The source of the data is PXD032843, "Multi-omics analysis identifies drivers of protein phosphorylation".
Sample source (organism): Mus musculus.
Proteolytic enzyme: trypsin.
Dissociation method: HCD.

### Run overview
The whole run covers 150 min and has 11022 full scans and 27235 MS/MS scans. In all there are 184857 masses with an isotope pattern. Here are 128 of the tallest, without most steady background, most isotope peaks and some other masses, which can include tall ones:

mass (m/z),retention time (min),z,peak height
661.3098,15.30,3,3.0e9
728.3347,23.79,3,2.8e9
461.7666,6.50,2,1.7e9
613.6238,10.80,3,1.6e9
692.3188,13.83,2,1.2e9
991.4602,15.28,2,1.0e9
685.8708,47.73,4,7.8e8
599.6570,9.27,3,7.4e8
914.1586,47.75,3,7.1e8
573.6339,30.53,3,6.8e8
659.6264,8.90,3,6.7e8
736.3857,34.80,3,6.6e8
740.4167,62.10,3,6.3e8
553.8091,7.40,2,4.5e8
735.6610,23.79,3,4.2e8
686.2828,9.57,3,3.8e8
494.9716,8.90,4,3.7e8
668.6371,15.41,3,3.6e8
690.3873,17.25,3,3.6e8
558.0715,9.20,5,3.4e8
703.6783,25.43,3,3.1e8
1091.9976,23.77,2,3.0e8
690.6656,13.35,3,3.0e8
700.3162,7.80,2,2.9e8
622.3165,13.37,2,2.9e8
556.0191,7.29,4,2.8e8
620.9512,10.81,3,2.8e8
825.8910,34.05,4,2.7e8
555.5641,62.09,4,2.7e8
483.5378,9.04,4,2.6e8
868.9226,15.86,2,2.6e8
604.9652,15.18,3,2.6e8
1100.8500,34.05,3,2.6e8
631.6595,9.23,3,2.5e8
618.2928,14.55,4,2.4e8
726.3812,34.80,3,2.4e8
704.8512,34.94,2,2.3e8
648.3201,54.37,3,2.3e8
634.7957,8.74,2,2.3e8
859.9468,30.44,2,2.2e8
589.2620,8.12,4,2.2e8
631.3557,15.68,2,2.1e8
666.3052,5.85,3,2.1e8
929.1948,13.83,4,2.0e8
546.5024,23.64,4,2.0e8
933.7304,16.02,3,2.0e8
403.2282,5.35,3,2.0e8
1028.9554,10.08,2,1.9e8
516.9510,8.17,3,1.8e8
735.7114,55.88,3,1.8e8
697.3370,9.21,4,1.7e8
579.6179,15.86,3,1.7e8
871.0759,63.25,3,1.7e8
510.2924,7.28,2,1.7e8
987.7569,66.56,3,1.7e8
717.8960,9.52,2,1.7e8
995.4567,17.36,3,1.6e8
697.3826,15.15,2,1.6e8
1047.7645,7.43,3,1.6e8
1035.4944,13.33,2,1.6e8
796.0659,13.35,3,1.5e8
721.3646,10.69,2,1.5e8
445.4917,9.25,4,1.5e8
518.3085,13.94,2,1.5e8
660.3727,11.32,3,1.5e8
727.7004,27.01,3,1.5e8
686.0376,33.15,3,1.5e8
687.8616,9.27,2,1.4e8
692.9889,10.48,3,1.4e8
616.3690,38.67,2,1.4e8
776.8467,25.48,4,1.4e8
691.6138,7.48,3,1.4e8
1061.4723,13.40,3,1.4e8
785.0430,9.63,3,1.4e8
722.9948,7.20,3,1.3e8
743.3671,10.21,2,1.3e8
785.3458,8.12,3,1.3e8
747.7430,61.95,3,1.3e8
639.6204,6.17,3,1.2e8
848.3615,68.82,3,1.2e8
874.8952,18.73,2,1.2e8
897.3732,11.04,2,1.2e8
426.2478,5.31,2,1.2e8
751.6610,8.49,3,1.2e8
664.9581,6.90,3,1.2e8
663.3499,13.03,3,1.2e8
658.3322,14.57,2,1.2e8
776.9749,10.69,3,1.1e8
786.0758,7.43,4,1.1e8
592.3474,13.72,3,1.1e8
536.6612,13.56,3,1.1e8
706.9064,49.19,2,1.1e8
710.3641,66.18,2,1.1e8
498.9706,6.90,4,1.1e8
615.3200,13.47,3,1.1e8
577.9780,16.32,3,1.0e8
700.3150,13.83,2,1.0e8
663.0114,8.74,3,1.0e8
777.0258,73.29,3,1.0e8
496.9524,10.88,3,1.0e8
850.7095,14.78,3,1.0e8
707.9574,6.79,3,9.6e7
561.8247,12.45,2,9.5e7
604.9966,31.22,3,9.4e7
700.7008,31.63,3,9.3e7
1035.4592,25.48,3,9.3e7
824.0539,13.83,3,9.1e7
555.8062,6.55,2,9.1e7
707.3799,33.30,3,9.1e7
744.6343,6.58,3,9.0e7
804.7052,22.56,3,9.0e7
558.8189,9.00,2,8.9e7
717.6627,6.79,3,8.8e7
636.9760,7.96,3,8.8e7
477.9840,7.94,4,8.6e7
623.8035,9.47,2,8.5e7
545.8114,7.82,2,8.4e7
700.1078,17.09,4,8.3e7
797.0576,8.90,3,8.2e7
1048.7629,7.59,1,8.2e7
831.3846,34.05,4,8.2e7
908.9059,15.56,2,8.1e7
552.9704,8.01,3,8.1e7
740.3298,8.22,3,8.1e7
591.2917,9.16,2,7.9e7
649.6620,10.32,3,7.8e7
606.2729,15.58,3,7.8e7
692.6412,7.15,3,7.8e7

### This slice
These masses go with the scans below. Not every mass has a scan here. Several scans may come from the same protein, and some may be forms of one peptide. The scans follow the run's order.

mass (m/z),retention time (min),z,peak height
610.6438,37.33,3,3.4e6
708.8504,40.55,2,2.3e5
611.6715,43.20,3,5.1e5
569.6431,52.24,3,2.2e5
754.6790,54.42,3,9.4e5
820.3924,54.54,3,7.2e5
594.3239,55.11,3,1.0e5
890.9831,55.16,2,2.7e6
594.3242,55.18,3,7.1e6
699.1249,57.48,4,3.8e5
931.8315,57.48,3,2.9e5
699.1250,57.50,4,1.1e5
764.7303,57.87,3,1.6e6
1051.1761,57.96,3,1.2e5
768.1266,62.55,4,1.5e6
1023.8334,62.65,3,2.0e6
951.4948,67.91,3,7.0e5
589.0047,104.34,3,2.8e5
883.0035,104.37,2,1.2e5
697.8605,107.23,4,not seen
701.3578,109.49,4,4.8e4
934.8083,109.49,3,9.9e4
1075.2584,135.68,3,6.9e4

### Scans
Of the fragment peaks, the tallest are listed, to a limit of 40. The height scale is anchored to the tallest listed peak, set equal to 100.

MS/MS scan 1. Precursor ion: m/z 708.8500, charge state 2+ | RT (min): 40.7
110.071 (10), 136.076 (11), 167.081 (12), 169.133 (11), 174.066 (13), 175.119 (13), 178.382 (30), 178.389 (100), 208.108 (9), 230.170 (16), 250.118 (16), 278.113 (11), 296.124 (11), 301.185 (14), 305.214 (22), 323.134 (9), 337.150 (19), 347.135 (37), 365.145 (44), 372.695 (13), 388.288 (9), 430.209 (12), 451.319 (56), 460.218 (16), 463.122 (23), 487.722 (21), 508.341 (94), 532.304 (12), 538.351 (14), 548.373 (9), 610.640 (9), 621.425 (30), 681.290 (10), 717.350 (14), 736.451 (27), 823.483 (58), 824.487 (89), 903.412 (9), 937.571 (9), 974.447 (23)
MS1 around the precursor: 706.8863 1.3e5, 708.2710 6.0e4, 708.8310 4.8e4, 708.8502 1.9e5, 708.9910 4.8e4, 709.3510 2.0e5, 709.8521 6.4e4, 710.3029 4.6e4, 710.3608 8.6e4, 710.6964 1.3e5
Ranking: {"(ac)-SS(ph)PSLSDLGK(tmtpro)": "very likely", "(ac)-S(ph)SPSLSDLGK(tmtpro)": "long shot"}
The site of the modification is ambiguous.
From: Proline-rich protein 5 (Prr5, Q812A5)
Marked peaks (first sequence):
mz,ion
296.124,b_3-H3PO4+
305.214,cleaved tag
451.319,y_1+
463.122,b_4-H2O+
508.341,y_2+
621.425,y_3+
736.451,y_4+
823.483,y_5+

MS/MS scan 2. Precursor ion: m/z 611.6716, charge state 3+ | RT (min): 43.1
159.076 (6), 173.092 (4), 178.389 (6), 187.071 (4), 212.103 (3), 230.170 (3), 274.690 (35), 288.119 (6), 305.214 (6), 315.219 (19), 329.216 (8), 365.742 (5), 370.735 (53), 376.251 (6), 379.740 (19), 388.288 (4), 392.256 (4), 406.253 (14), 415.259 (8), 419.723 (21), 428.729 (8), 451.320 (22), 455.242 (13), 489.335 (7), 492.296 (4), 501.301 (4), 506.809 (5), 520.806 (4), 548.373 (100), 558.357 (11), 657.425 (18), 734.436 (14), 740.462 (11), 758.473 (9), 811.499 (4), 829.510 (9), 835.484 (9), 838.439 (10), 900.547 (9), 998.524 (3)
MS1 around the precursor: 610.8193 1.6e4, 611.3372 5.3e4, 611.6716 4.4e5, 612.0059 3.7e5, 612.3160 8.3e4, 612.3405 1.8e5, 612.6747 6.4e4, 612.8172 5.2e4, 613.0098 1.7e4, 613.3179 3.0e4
Ranking: {"(tmtpro)-ALS(ph)VTAATGEPK(tmtpro)": "near certain"}
From: Microtubule-associated serine/threonine-protein kinase 4 (Mast4, Q811L6)
Marked peaks:
mz,ion
159.076,internal TG
173.092,internal TA
187.071,internal GE
274.690,y_2++
288.119,internal TGE
305.214,cleaved tag
376.251,b_1+
451.320,y_1+
489.335,b_2+
548.373,y_2+
558.357,b_3-H3PO4+
657.425,b_4-H3PO4+
734.436,y_4+
758.473,b_5-H3PO4+
829.510,b_6-H3PO4+
835.484,y_5+
838.439,b_5-H2O+
900.547,b_7-H3PO4+
998.524,b_7+

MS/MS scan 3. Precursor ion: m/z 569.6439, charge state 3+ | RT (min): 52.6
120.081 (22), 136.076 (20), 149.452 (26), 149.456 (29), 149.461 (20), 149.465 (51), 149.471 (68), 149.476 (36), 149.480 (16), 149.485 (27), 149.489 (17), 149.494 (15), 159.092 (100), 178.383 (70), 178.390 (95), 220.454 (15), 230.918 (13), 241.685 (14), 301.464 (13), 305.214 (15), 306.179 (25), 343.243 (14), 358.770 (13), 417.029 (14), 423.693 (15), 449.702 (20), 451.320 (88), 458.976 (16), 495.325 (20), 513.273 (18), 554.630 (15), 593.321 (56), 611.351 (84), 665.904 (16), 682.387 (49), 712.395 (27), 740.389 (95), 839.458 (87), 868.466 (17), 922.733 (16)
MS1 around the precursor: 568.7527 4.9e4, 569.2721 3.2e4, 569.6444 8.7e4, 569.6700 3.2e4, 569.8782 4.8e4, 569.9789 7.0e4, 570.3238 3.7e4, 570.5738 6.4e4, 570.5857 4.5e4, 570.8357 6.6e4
Ranking: {"(tmtpro)-SSGGFVWAC(cam)K(tmtpro)": "very likely"}
From: Isocitrate dehydrogenase [NADP], mitochondrial (Idh2, P54071)
Marked peaks:
mz,ion
120.081,imm F
159.092,imm W
305.214,cleaved tag
306.179,y_2++
451.320,y_1+
593.321,b_4+
611.351,y_2+
682.387,y_3+
712.395,a_5+
740.389,b_5+
839.458,b_6+
868.466,y_4+

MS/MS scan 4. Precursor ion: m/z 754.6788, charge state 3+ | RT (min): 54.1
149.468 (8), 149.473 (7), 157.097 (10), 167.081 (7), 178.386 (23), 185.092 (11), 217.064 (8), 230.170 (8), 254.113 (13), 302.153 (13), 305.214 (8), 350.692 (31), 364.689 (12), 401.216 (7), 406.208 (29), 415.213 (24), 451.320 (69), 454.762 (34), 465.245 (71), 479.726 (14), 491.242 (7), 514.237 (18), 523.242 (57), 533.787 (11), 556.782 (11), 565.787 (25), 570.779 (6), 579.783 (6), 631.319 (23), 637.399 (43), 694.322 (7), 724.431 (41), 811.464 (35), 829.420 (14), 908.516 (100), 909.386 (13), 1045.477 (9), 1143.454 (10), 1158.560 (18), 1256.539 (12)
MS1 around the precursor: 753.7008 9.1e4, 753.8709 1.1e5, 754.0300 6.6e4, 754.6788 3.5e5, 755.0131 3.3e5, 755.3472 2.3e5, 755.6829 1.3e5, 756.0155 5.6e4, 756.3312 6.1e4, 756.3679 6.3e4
Ranking: {"(tmtpro)-C(cam)PS(ph)PTM(ox)S(ph)LPSSWK(tmtpro)": "very likely"}
From: Isoform 2 of Synaptopodin (Synpo, Q8CC35-2) (or a close relative)
Marked peaks:
mz,ion
157.097,internal PS-CO
167.081,internal PS-H2O
185.092,internal PS
305.214,cleaved tag
451.320,y_1+
454.762,y_5++
465.245,b_1+
631.319,b_3-H3PO4+
637.399,y_2+
724.431,y_3+
811.464,y_4+
829.420,b_5-H3PO4+
908.516,y_5+
909.386,b_5-H2O+
1143.454,b_7-H3PO4+
1256.539,b_8-H3PO4+

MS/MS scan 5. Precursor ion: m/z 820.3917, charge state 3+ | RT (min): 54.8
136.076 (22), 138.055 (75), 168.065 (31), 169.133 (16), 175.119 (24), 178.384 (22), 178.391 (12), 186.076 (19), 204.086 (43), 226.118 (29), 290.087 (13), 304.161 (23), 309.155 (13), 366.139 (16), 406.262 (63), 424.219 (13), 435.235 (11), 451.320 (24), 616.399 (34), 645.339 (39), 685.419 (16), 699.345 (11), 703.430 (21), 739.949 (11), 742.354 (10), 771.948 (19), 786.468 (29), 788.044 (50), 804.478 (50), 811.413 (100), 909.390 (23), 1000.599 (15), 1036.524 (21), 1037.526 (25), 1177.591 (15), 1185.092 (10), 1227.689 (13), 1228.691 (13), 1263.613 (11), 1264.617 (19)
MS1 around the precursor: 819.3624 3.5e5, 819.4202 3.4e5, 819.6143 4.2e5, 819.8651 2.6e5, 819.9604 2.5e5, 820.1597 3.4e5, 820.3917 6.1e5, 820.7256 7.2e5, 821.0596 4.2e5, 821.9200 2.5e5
Ranking: {"(tmtpro)-TPISTPVSGT(ph)PQPS(ph)PMIER": "likely", "(tmtpro)-TPISTPVS(ph)GTPQPS(ph)PMIER": "long shot"}
The site of the modification is ambiguous.
From: BAR/IMD domain-containing adapter protein 2-like 1 (Baiap2l1, Q9DBJ3)
Marked peaks (first sequence):
mz,ion
175.119,y_1+
226.118,internal PQ
304.161,y_2+
406.262,b_1+
616.399,b_3+
645.339,y_5+
685.419,b_4-H2O+
703.430,b_4+
786.468,b_5-H2O+
804.478,b_5+
811.413,y_7-H3PO4+
909.390,y_7+
1000.599,b_7+
1036.524,y_9-H3PO4+
1037.526,y_9-H3PO4+ isotope
1227.689,b_10-H3PO4+
1228.691,b_10-H3PO4+ isotope

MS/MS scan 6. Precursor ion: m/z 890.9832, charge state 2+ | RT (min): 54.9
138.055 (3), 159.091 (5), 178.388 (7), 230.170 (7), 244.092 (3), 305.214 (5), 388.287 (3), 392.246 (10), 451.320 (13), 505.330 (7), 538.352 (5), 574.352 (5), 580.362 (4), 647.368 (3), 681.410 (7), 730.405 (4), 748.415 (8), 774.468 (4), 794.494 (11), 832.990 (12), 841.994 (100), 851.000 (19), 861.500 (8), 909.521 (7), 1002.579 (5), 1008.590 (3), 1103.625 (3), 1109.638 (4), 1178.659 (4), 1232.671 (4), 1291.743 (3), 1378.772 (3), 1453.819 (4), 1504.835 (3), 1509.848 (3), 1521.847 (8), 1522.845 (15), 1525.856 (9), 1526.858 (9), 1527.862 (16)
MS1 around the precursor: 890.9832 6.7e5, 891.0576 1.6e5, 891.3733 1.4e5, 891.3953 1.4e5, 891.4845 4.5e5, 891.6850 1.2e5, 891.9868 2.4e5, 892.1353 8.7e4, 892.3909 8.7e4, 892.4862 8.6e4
Ranking: {"(tmtpro)-SIS(ph)TVDLTEK(tmtpro)": "near certain"}
From: BAR/IMD domain-containing adapter protein 2-like 1 (Baiap2l1, Q9DBJ3)
Marked peaks:
mz,ion
305.214,cleaved tag
392.246,b_1+
451.320,y_1+
505.330,b_2+
574.352,b_3-H3PO4+
580.362,y_2+
681.410,y_3+
774.468,b_5-H3PO4+
794.494,y_4+
841.994,precursor-H3PO4++
909.521,y_5+
1002.579,b_7-H3PO4+
1008.590,y_6+
1103.625,b_8-H3PO4+
1109.638,y_7+
1178.659,y_8-H3PO4+
1232.671,b_9-H3PO4+
1291.743,y_9-H3PO4+

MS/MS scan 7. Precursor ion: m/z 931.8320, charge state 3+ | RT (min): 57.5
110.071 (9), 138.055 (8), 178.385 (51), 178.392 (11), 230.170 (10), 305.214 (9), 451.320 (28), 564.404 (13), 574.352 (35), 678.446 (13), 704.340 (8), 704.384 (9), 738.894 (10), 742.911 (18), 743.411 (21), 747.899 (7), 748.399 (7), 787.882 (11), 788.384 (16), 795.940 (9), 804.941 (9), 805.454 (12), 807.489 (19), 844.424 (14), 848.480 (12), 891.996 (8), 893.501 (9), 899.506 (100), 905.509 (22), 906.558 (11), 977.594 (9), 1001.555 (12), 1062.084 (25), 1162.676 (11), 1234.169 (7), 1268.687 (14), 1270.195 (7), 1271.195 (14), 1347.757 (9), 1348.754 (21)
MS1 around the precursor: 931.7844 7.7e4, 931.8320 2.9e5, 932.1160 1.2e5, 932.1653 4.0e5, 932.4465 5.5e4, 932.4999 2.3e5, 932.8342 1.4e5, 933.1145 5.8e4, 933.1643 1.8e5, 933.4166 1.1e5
Ranking: {"(tmtpro)-TVS(ph)PGSVSPIHGQGQAVENLK(tmtpro)": "very likely"}
From: Intersectin-2 (Itsn2, Q9Z0R6)
Marked peaks:
mz,ion
110.071,imm H
305.214,cleaved tag
451.320,y_1+
564.404,y_2+
574.352,b_3-H3PO4+
678.446,y_3+
742.911,y_11++
743.411,y_11++ isotope
807.489,y_4+
906.558,y_5+
977.594,y_6+
1001.555,b_8-H3PO4+
1162.676,y_8+
1347.757,y_10+
1348.754,b_11-H3PO4+

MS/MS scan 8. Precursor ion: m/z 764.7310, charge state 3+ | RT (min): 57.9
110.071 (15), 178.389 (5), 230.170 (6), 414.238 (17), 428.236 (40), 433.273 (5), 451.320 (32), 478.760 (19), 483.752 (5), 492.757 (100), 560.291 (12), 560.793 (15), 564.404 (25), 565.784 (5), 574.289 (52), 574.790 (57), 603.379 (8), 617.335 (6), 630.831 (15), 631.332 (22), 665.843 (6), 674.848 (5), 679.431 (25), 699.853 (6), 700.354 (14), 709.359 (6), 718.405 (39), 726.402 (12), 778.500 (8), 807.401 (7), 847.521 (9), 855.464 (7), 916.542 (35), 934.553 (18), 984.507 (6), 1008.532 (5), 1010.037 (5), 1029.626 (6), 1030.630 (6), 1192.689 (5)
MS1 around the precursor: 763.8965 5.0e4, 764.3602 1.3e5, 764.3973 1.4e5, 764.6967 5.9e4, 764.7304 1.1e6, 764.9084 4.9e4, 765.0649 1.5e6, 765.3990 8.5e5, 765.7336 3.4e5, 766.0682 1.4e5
Ranking: {"(tmtpro)-QGIDHEYLSS(ph)VDLK(tmtpro)": "likely", "(tmtpro)-QGIDHEYLS(ph)SVDLK(tmtpro)": "long shot"}
The site of the modification is ambiguous.
From: Peroxisomal sarcosine oxidase (Pipox, Q9D826)
Marked peaks (first sequence):
mz,ion
110.071,imm H
428.236,b_5++
433.273,b_1+
451.320,y_1+
483.752,b_6-H2O++
492.757,b_6++
564.404,y_2+
574.289,b_7++
574.790,b_7++ isotope
603.379,b_3+
630.831,b_8++
631.332,b_8++ isotope
679.431,y_3+
718.405,b_4+
778.500,y_4+
847.521,y_5-H3PO4+
855.464,b_5+
934.553,y_6-H3PO4+
984.507,b_6+

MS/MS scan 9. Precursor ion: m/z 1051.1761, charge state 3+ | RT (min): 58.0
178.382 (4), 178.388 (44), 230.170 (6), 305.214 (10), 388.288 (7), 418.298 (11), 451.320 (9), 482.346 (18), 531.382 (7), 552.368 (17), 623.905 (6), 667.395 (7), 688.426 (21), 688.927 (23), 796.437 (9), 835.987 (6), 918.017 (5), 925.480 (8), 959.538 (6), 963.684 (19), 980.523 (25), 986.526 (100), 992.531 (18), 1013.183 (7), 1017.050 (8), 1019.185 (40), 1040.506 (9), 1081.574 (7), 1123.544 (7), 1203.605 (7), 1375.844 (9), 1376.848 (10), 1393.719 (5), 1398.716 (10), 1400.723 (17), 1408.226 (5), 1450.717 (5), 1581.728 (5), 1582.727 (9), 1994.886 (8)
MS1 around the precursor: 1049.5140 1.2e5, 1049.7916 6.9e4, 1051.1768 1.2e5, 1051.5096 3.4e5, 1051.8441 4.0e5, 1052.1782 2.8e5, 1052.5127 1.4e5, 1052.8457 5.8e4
Ranking: no confident match

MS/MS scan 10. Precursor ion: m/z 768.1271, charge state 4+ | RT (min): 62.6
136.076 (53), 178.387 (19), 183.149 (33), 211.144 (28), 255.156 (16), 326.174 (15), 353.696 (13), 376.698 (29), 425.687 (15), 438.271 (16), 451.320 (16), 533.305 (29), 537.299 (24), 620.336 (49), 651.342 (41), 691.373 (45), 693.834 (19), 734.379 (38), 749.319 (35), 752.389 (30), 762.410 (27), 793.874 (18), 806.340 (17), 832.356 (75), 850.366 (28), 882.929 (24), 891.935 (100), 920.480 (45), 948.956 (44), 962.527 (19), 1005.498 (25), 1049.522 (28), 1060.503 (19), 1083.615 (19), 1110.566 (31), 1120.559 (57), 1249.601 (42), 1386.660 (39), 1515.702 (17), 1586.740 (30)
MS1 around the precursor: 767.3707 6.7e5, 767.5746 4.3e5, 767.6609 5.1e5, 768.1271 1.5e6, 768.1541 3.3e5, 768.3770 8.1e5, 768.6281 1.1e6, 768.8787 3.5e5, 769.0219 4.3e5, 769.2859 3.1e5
Ranking: {"(tmtpro)-S(ph)YNTPLLNPVAEHEAEGTAASGTSIR": "near certain"}
From: Proline-rich protein 5 (Prr5, Q812A5)
Marked peaks:
mz,ion
136.076,imm Y
183.149,internal PL-CO
211.144,internal PL
438.271,internal PLLN
533.305,y_5+
537.299,b_2-H3PO4+
620.336,y_6+
651.342,b_3-H3PO4+
691.373,y_7+
693.834,y_14++
749.319,b_3+
752.389,b_4-H3PO4+
762.410,y_8+
793.874,y_16++
832.356,b_4-H2O+
850.366,b_4+
882.929,y_18-H2O++
891.935,y_18++
920.480,y_10+
948.956,y_19++
962.527,b_6-H3PO4+
1005.498,y_20++
1049.522,y_11+
1060.503,b_6+
1110.566,y_22++
1120.559,y_12+
1249.601,y_13+
1386.660,y_14+
1515.702,y_15+
1586.740,y_16+

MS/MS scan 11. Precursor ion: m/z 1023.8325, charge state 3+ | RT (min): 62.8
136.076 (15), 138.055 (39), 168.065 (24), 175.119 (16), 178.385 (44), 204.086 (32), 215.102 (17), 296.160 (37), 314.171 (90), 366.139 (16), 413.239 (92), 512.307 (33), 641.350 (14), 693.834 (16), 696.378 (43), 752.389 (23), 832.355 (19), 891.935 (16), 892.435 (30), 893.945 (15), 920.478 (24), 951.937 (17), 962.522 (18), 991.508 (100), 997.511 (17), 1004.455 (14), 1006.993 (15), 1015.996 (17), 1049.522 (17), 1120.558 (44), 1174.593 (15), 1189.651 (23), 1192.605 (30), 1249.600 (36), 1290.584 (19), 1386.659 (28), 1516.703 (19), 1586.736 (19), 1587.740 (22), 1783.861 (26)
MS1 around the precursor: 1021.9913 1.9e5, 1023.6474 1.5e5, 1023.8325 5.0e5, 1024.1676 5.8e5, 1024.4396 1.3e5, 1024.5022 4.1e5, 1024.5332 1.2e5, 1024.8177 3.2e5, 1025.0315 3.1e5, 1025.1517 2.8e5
Ranking: {"(tmtpro)-SYNT(ph)PLLNPVAEHEAEGTAASGTSIR": "toss-up", "(tmtpro)-S(ph)YNTPLLNPVAEHEAEGTAASGTSIR": "toss-up"}
The site of the modification is ambiguous.
From: Proline-rich protein 5 (Prr5, Q812A5)
Marked peaks (first sequence):
mz,ion
136.076,imm Y
175.119,y_1+
693.834,y_14++
752.389,b_4-H3PO4+
832.355,b_4-H2O+
891.935,y_18++
892.435,y_18++ isotope
920.478,y_10+
962.522,b_6-H3PO4+
1049.522,y_11+
1120.558,y_12+
1189.651,b_8-H3PO4+
1249.600,y_13+
1386.659,y_14+
1586.736,y_16+
1587.740,y_16+ isotope

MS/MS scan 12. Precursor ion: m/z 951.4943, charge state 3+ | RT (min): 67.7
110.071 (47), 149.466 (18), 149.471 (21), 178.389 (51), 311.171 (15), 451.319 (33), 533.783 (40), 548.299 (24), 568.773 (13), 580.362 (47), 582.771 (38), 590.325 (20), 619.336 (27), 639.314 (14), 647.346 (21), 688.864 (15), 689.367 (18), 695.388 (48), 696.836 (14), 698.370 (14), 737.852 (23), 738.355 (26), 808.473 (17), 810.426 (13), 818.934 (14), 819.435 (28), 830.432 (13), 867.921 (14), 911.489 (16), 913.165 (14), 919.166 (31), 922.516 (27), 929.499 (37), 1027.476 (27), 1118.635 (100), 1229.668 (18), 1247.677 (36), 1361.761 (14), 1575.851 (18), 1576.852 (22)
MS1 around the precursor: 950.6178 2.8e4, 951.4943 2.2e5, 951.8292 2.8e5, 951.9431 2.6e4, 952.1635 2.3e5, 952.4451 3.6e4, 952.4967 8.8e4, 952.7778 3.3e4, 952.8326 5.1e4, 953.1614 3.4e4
Ranking: {"(tmtpro)-S(ph)SSAPNVHINTIEPVNIDEK(tmtpro)": "toss-up", "(tmtpro)-SSS(ph)APNVHINTIEPVNIDEK(tmtpro)": "long shot", "(tmtpro)-SS(ph)SAPNVHINTIEPVNIDEK(tmtpro)": "long shot"}
The site of the modification is ambiguous.
From: a variant or close relative of Serine/threonine-protein kinase B-raf (Braf, P28028)
Marked peaks (first sequence):
mz,ion
110.071,imm H
311.171,internal PNV
451.319,y_1+
533.783,b_8-H3PO4++
548.299,b_3-H3PO4+
580.362,y_2+
582.771,b_8++
590.325,b_9-H3PO4++
619.336,b_4-H3PO4+
639.314,b_9++
647.346,b_10-H3PO4++
695.388,y_3+
737.852,b_11-H2O++
738.355,b_11-H2O++ isotope
808.473,y_4+
818.934,b_13-H3PO4++
819.435,b_13-H3PO4++ isotope
830.432,b_6-H3PO4+
867.921,b_13++
922.516,y_5+
929.499,b_7-H3PO4+
1027.476,b_7+
1118.635,y_7+
1229.668,y_8-H2O+
1247.677,y_8+
1575.851,y_11+
1576.852,y_11+ isotope

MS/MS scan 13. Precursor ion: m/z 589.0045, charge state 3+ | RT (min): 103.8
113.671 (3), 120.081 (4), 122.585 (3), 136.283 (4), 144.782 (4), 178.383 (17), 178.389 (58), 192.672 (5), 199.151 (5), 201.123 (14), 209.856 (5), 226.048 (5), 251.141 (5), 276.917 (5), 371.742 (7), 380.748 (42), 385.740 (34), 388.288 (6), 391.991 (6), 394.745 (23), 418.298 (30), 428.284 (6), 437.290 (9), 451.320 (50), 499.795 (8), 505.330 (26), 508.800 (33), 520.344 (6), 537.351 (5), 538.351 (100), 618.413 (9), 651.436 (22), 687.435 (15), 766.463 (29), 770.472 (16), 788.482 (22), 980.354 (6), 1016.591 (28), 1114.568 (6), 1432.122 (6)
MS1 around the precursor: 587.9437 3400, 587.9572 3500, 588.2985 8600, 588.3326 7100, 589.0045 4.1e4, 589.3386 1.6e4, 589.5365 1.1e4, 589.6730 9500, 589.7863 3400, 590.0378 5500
Ranking: {"(tmtpro)-ISLS(ph)TLDLSK(tmtpro)": "very likely", "(tmtpro)-ISLST(ph)LDLSK(tmtpro)": "long shot"}
The site of the modification is ambiguous.
From: Ubiquinone biosynthesis protein COQ4 homolog, mitochondrial (Coq4, Q8BGB8)
Marked peaks (first sequence):
mz,ion
201.123,internal SL
418.298,b_1+
451.320,y_1+
505.330,b_2+
520.344,y_2-H2O+
538.351,y_2+
618.413,b_3+
651.436,y_3+
687.435,b_4-H3PO4+
766.463,y_4+
788.482,b_5-H3PO4+
1016.591,b_7-H3PO4+
1114.568,b_7+

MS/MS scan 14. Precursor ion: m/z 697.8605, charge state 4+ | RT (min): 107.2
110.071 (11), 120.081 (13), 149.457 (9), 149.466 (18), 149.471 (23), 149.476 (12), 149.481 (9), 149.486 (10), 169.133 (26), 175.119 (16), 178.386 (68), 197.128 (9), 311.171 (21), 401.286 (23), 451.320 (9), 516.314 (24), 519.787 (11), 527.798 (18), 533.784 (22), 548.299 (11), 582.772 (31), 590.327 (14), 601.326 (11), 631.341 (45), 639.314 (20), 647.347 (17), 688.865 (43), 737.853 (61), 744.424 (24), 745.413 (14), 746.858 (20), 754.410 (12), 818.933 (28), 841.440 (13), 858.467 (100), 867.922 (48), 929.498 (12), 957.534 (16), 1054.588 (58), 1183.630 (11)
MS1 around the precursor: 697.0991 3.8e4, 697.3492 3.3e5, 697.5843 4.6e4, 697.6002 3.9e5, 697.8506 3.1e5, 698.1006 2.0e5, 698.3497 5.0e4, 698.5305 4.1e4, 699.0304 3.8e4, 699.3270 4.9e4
Ranking: {"(tmtpro)-S(ph)SSAPNVHINTIEPVNIDDLIR": "toss-up", "(tmtpro)-SSS(ph)APNVHINTIEPVNIDDLIR": "long shot", "(tmtpro)-SS(ph)SAPNVHINTIEPVNIDDLIR": "long shot"}
The site of the modification is ambiguous.
From: Serine/threonine-protein kinase B-raf (Braf, P28028)
Marked peaks (first sequence):
mz,ion
110.071,imm H
169.133,internal PV-CO
175.119,y_1+
197.128,internal PV
311.171,internal PNV
401.286,y_3+
516.314,y_4+
527.798,y_9++
533.784,b_8-H3PO4++
548.299,b_3-H3PO4+
582.772,b_8++
590.327,b_9-H3PO4++
631.341,y_5+
639.314,b_9++
647.347,b_10-H3PO4++
737.853,b_11-H2O++
744.424,y_6+
746.858,b_11++
754.410,b_12-H3PO4++
818.933,b_13-H3PO4++
841.440,y_7-NH3+
858.467,y_7+
867.922,b_13++
929.498,b_7-H3PO4+
957.534,y_8+
1054.588,y_9+
1183.630,y_10+

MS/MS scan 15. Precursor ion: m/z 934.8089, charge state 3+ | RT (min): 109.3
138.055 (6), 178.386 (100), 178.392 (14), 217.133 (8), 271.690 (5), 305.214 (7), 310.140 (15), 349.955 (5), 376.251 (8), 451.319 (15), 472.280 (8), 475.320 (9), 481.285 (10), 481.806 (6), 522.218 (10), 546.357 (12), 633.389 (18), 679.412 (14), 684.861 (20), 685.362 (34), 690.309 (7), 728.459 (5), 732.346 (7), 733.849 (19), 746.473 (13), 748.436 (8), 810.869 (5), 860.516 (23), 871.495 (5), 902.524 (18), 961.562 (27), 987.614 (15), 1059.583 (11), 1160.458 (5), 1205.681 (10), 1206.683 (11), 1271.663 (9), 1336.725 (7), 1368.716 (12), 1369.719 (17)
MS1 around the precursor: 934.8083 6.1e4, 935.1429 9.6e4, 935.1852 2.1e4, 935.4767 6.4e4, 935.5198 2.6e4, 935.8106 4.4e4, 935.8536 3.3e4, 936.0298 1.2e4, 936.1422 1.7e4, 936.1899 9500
Ranking: {"(tmtpro)-AVASLNTPFMPPDPDVS(ph)PMK(tmtpro)": "near certain"}
From: Bifunctional epoxide hydrolase 2 (Ephx2, P34914)
Marked peaks:
mz,ion
305.214,cleaved tag
310.140,internal PPD
376.251,b_1+
451.319,y_1+
475.320,b_2+
522.218,internal PPDPD
546.357,b_3+
633.389,b_4+
679.412,y_3+
684.861,y_10-H3PO4++
728.459,b_5-H2O+
733.849,y_10++
746.473,b_5+
748.436,y_4-H3PO4+
860.516,b_6+
961.562,b_7+
1059.583,y_7-H3PO4+
1205.681,b_9+
1206.683,b_9+ isotope
1271.663,y_9-H3PO4+
1336.725,b_10+
1368.716,y_10-H3PO4+
1369.719,y_10-H3PO4+ isotope

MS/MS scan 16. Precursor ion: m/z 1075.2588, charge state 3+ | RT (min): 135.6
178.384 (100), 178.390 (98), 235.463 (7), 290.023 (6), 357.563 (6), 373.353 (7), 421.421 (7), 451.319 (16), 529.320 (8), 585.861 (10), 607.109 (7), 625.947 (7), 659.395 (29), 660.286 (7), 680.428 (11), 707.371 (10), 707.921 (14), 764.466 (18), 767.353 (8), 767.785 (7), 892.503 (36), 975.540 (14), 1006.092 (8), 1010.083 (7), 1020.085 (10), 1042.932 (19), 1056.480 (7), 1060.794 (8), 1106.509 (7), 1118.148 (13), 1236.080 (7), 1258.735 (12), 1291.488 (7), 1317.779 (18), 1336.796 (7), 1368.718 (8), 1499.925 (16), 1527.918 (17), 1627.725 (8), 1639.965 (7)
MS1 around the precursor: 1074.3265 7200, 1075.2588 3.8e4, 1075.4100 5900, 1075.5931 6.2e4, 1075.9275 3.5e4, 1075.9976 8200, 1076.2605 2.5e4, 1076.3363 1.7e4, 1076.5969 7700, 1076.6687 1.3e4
Ranking: {"(tmtpro)-ERPISLGIFPLPAGDGLLT(ph)PDTQK(tmtpro)": "very likely"}
From: C-Jun-amino-terminal kinase-interacting protein 4 (Spag9, Q58A65)
Marked peaks:
mz,ion
451.319,y_1+
529.320,b_7++
585.861,b_8++
659.395,b_9++
680.428,y_3+
707.921,b_10++
764.466,b_11++
892.503,y_5+
975.540,y_6-H3PO4+
1258.735,y_9-H3PO4+
1317.779,b_9+
1499.925,a_11+
1527.918,b_11+

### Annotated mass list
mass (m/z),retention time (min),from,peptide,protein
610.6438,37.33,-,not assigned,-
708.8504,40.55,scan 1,(ac)-SS(ph)PSLSDLGK(tmtpro) (site uncertain),Prr5
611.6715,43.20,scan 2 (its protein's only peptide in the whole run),(tmtpro)-ALS(ph)VTAATGEPK(tmtpro),Mast4 (rests on one peptide)
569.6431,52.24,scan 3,(tmtpro)-SSGGFVWAC(cam)K(tmtpro),Idh2
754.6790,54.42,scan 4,(tmtpro)-C(cam)PS(ph)PTM(ox)S(ph)LPSSWK(tmtpro),Synpo (or a close relative)
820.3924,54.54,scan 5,(tmtpro)-TPISTPVSGT(ph)PQPS(ph)PMIER (site uncertain),Baiap2l1
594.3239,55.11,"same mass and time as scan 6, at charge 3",(tmtpro)-SIS(ph)TVDLTEK(tmtpro),Baiap2l1
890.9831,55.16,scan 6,(tmtpro)-SIS(ph)TVDLTEK(tmtpro),Baiap2l1
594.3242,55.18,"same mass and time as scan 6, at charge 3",(tmtpro)-SIS(ph)TVDLTEK(tmtpro),Baiap2l1
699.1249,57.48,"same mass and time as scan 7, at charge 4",(tmtpro)-TVS(ph)PGSVSPIHGQGQAVENLK(tmtpro),Itsn2
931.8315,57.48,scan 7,(tmtpro)-TVS(ph)PGSVSPIHGQGQAVENLK(tmtpro),Itsn2
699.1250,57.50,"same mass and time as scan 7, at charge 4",(tmtpro)-TVS(ph)PGSVSPIHGQGQAVENLK(tmtpro),Itsn2
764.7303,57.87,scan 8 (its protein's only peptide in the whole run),(tmtpro)-QGIDHEYLSS(ph)VDLK(tmtpro) (site uncertain),Pipox (rests on one peptide)
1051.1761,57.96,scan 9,not assigned,-
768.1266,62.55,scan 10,(tmtpro)-S(ph)YNTPLLNPVAEHEAEGTAASGTSIR,Prr5
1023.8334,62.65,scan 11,(tmtpro)-SYNT(ph)PLLNPVAEHEAEGTAASGTSIR (site uncertain),Prr5
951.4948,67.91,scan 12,(tmtpro)-S(ph)SSAPNVHINTIEPVNIDEK(tmtpro) (site uncertain),a variant or close relative of Braf
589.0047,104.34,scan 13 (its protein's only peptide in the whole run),(tmtpro)-ISLS(ph)TLDLSK(tmtpro) (site uncertain),Coq4 (rests on one peptide)
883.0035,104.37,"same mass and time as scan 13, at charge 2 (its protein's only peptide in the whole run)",(tmtpro)-ISLS(ph)TLDLSK(tmtpro) (site uncertain),Coq4 (rests on one peptide)
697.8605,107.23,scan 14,(tmtpro)-S(ph)SSAPNVHINTIEPVNIDDLIR (site uncertain),Braf
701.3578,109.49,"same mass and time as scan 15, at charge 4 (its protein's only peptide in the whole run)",(tmtpro)-AVASLNTPFMPPDPDVS(ph)PMK(tmtpro),Ephx2 (rests on one peptide)
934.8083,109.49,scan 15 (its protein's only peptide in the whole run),(tmtpro)-AVASLNTPFMPPDPDVS(ph)PMK(tmtpro),Ephx2 (rests on one peptide)
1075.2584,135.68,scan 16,(tmtpro)-ERPISLGIFPLPAGDGLLT(ph)PDTQK(tmtpro),Spag9

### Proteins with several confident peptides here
- Scans 1, 10 and 11: 2 peptides of Proline-rich protein 5 (Prr5, Q812A5). These scans cover residues 11-20 and 255-280 of its 387 residues.
- Scans 5 and 6: 2 peptides of BAR/IMD domain-containing adapter protein 2-like 1 (Baiap2l1, Q9DBJ3). These scans cover residues 248-266 and 419-428 of its 514 residues.
- Scans 12 and 14: 2 peptides of Serine/threonine-protein kinase B-raf (Braf, P28028) or of its close relatives.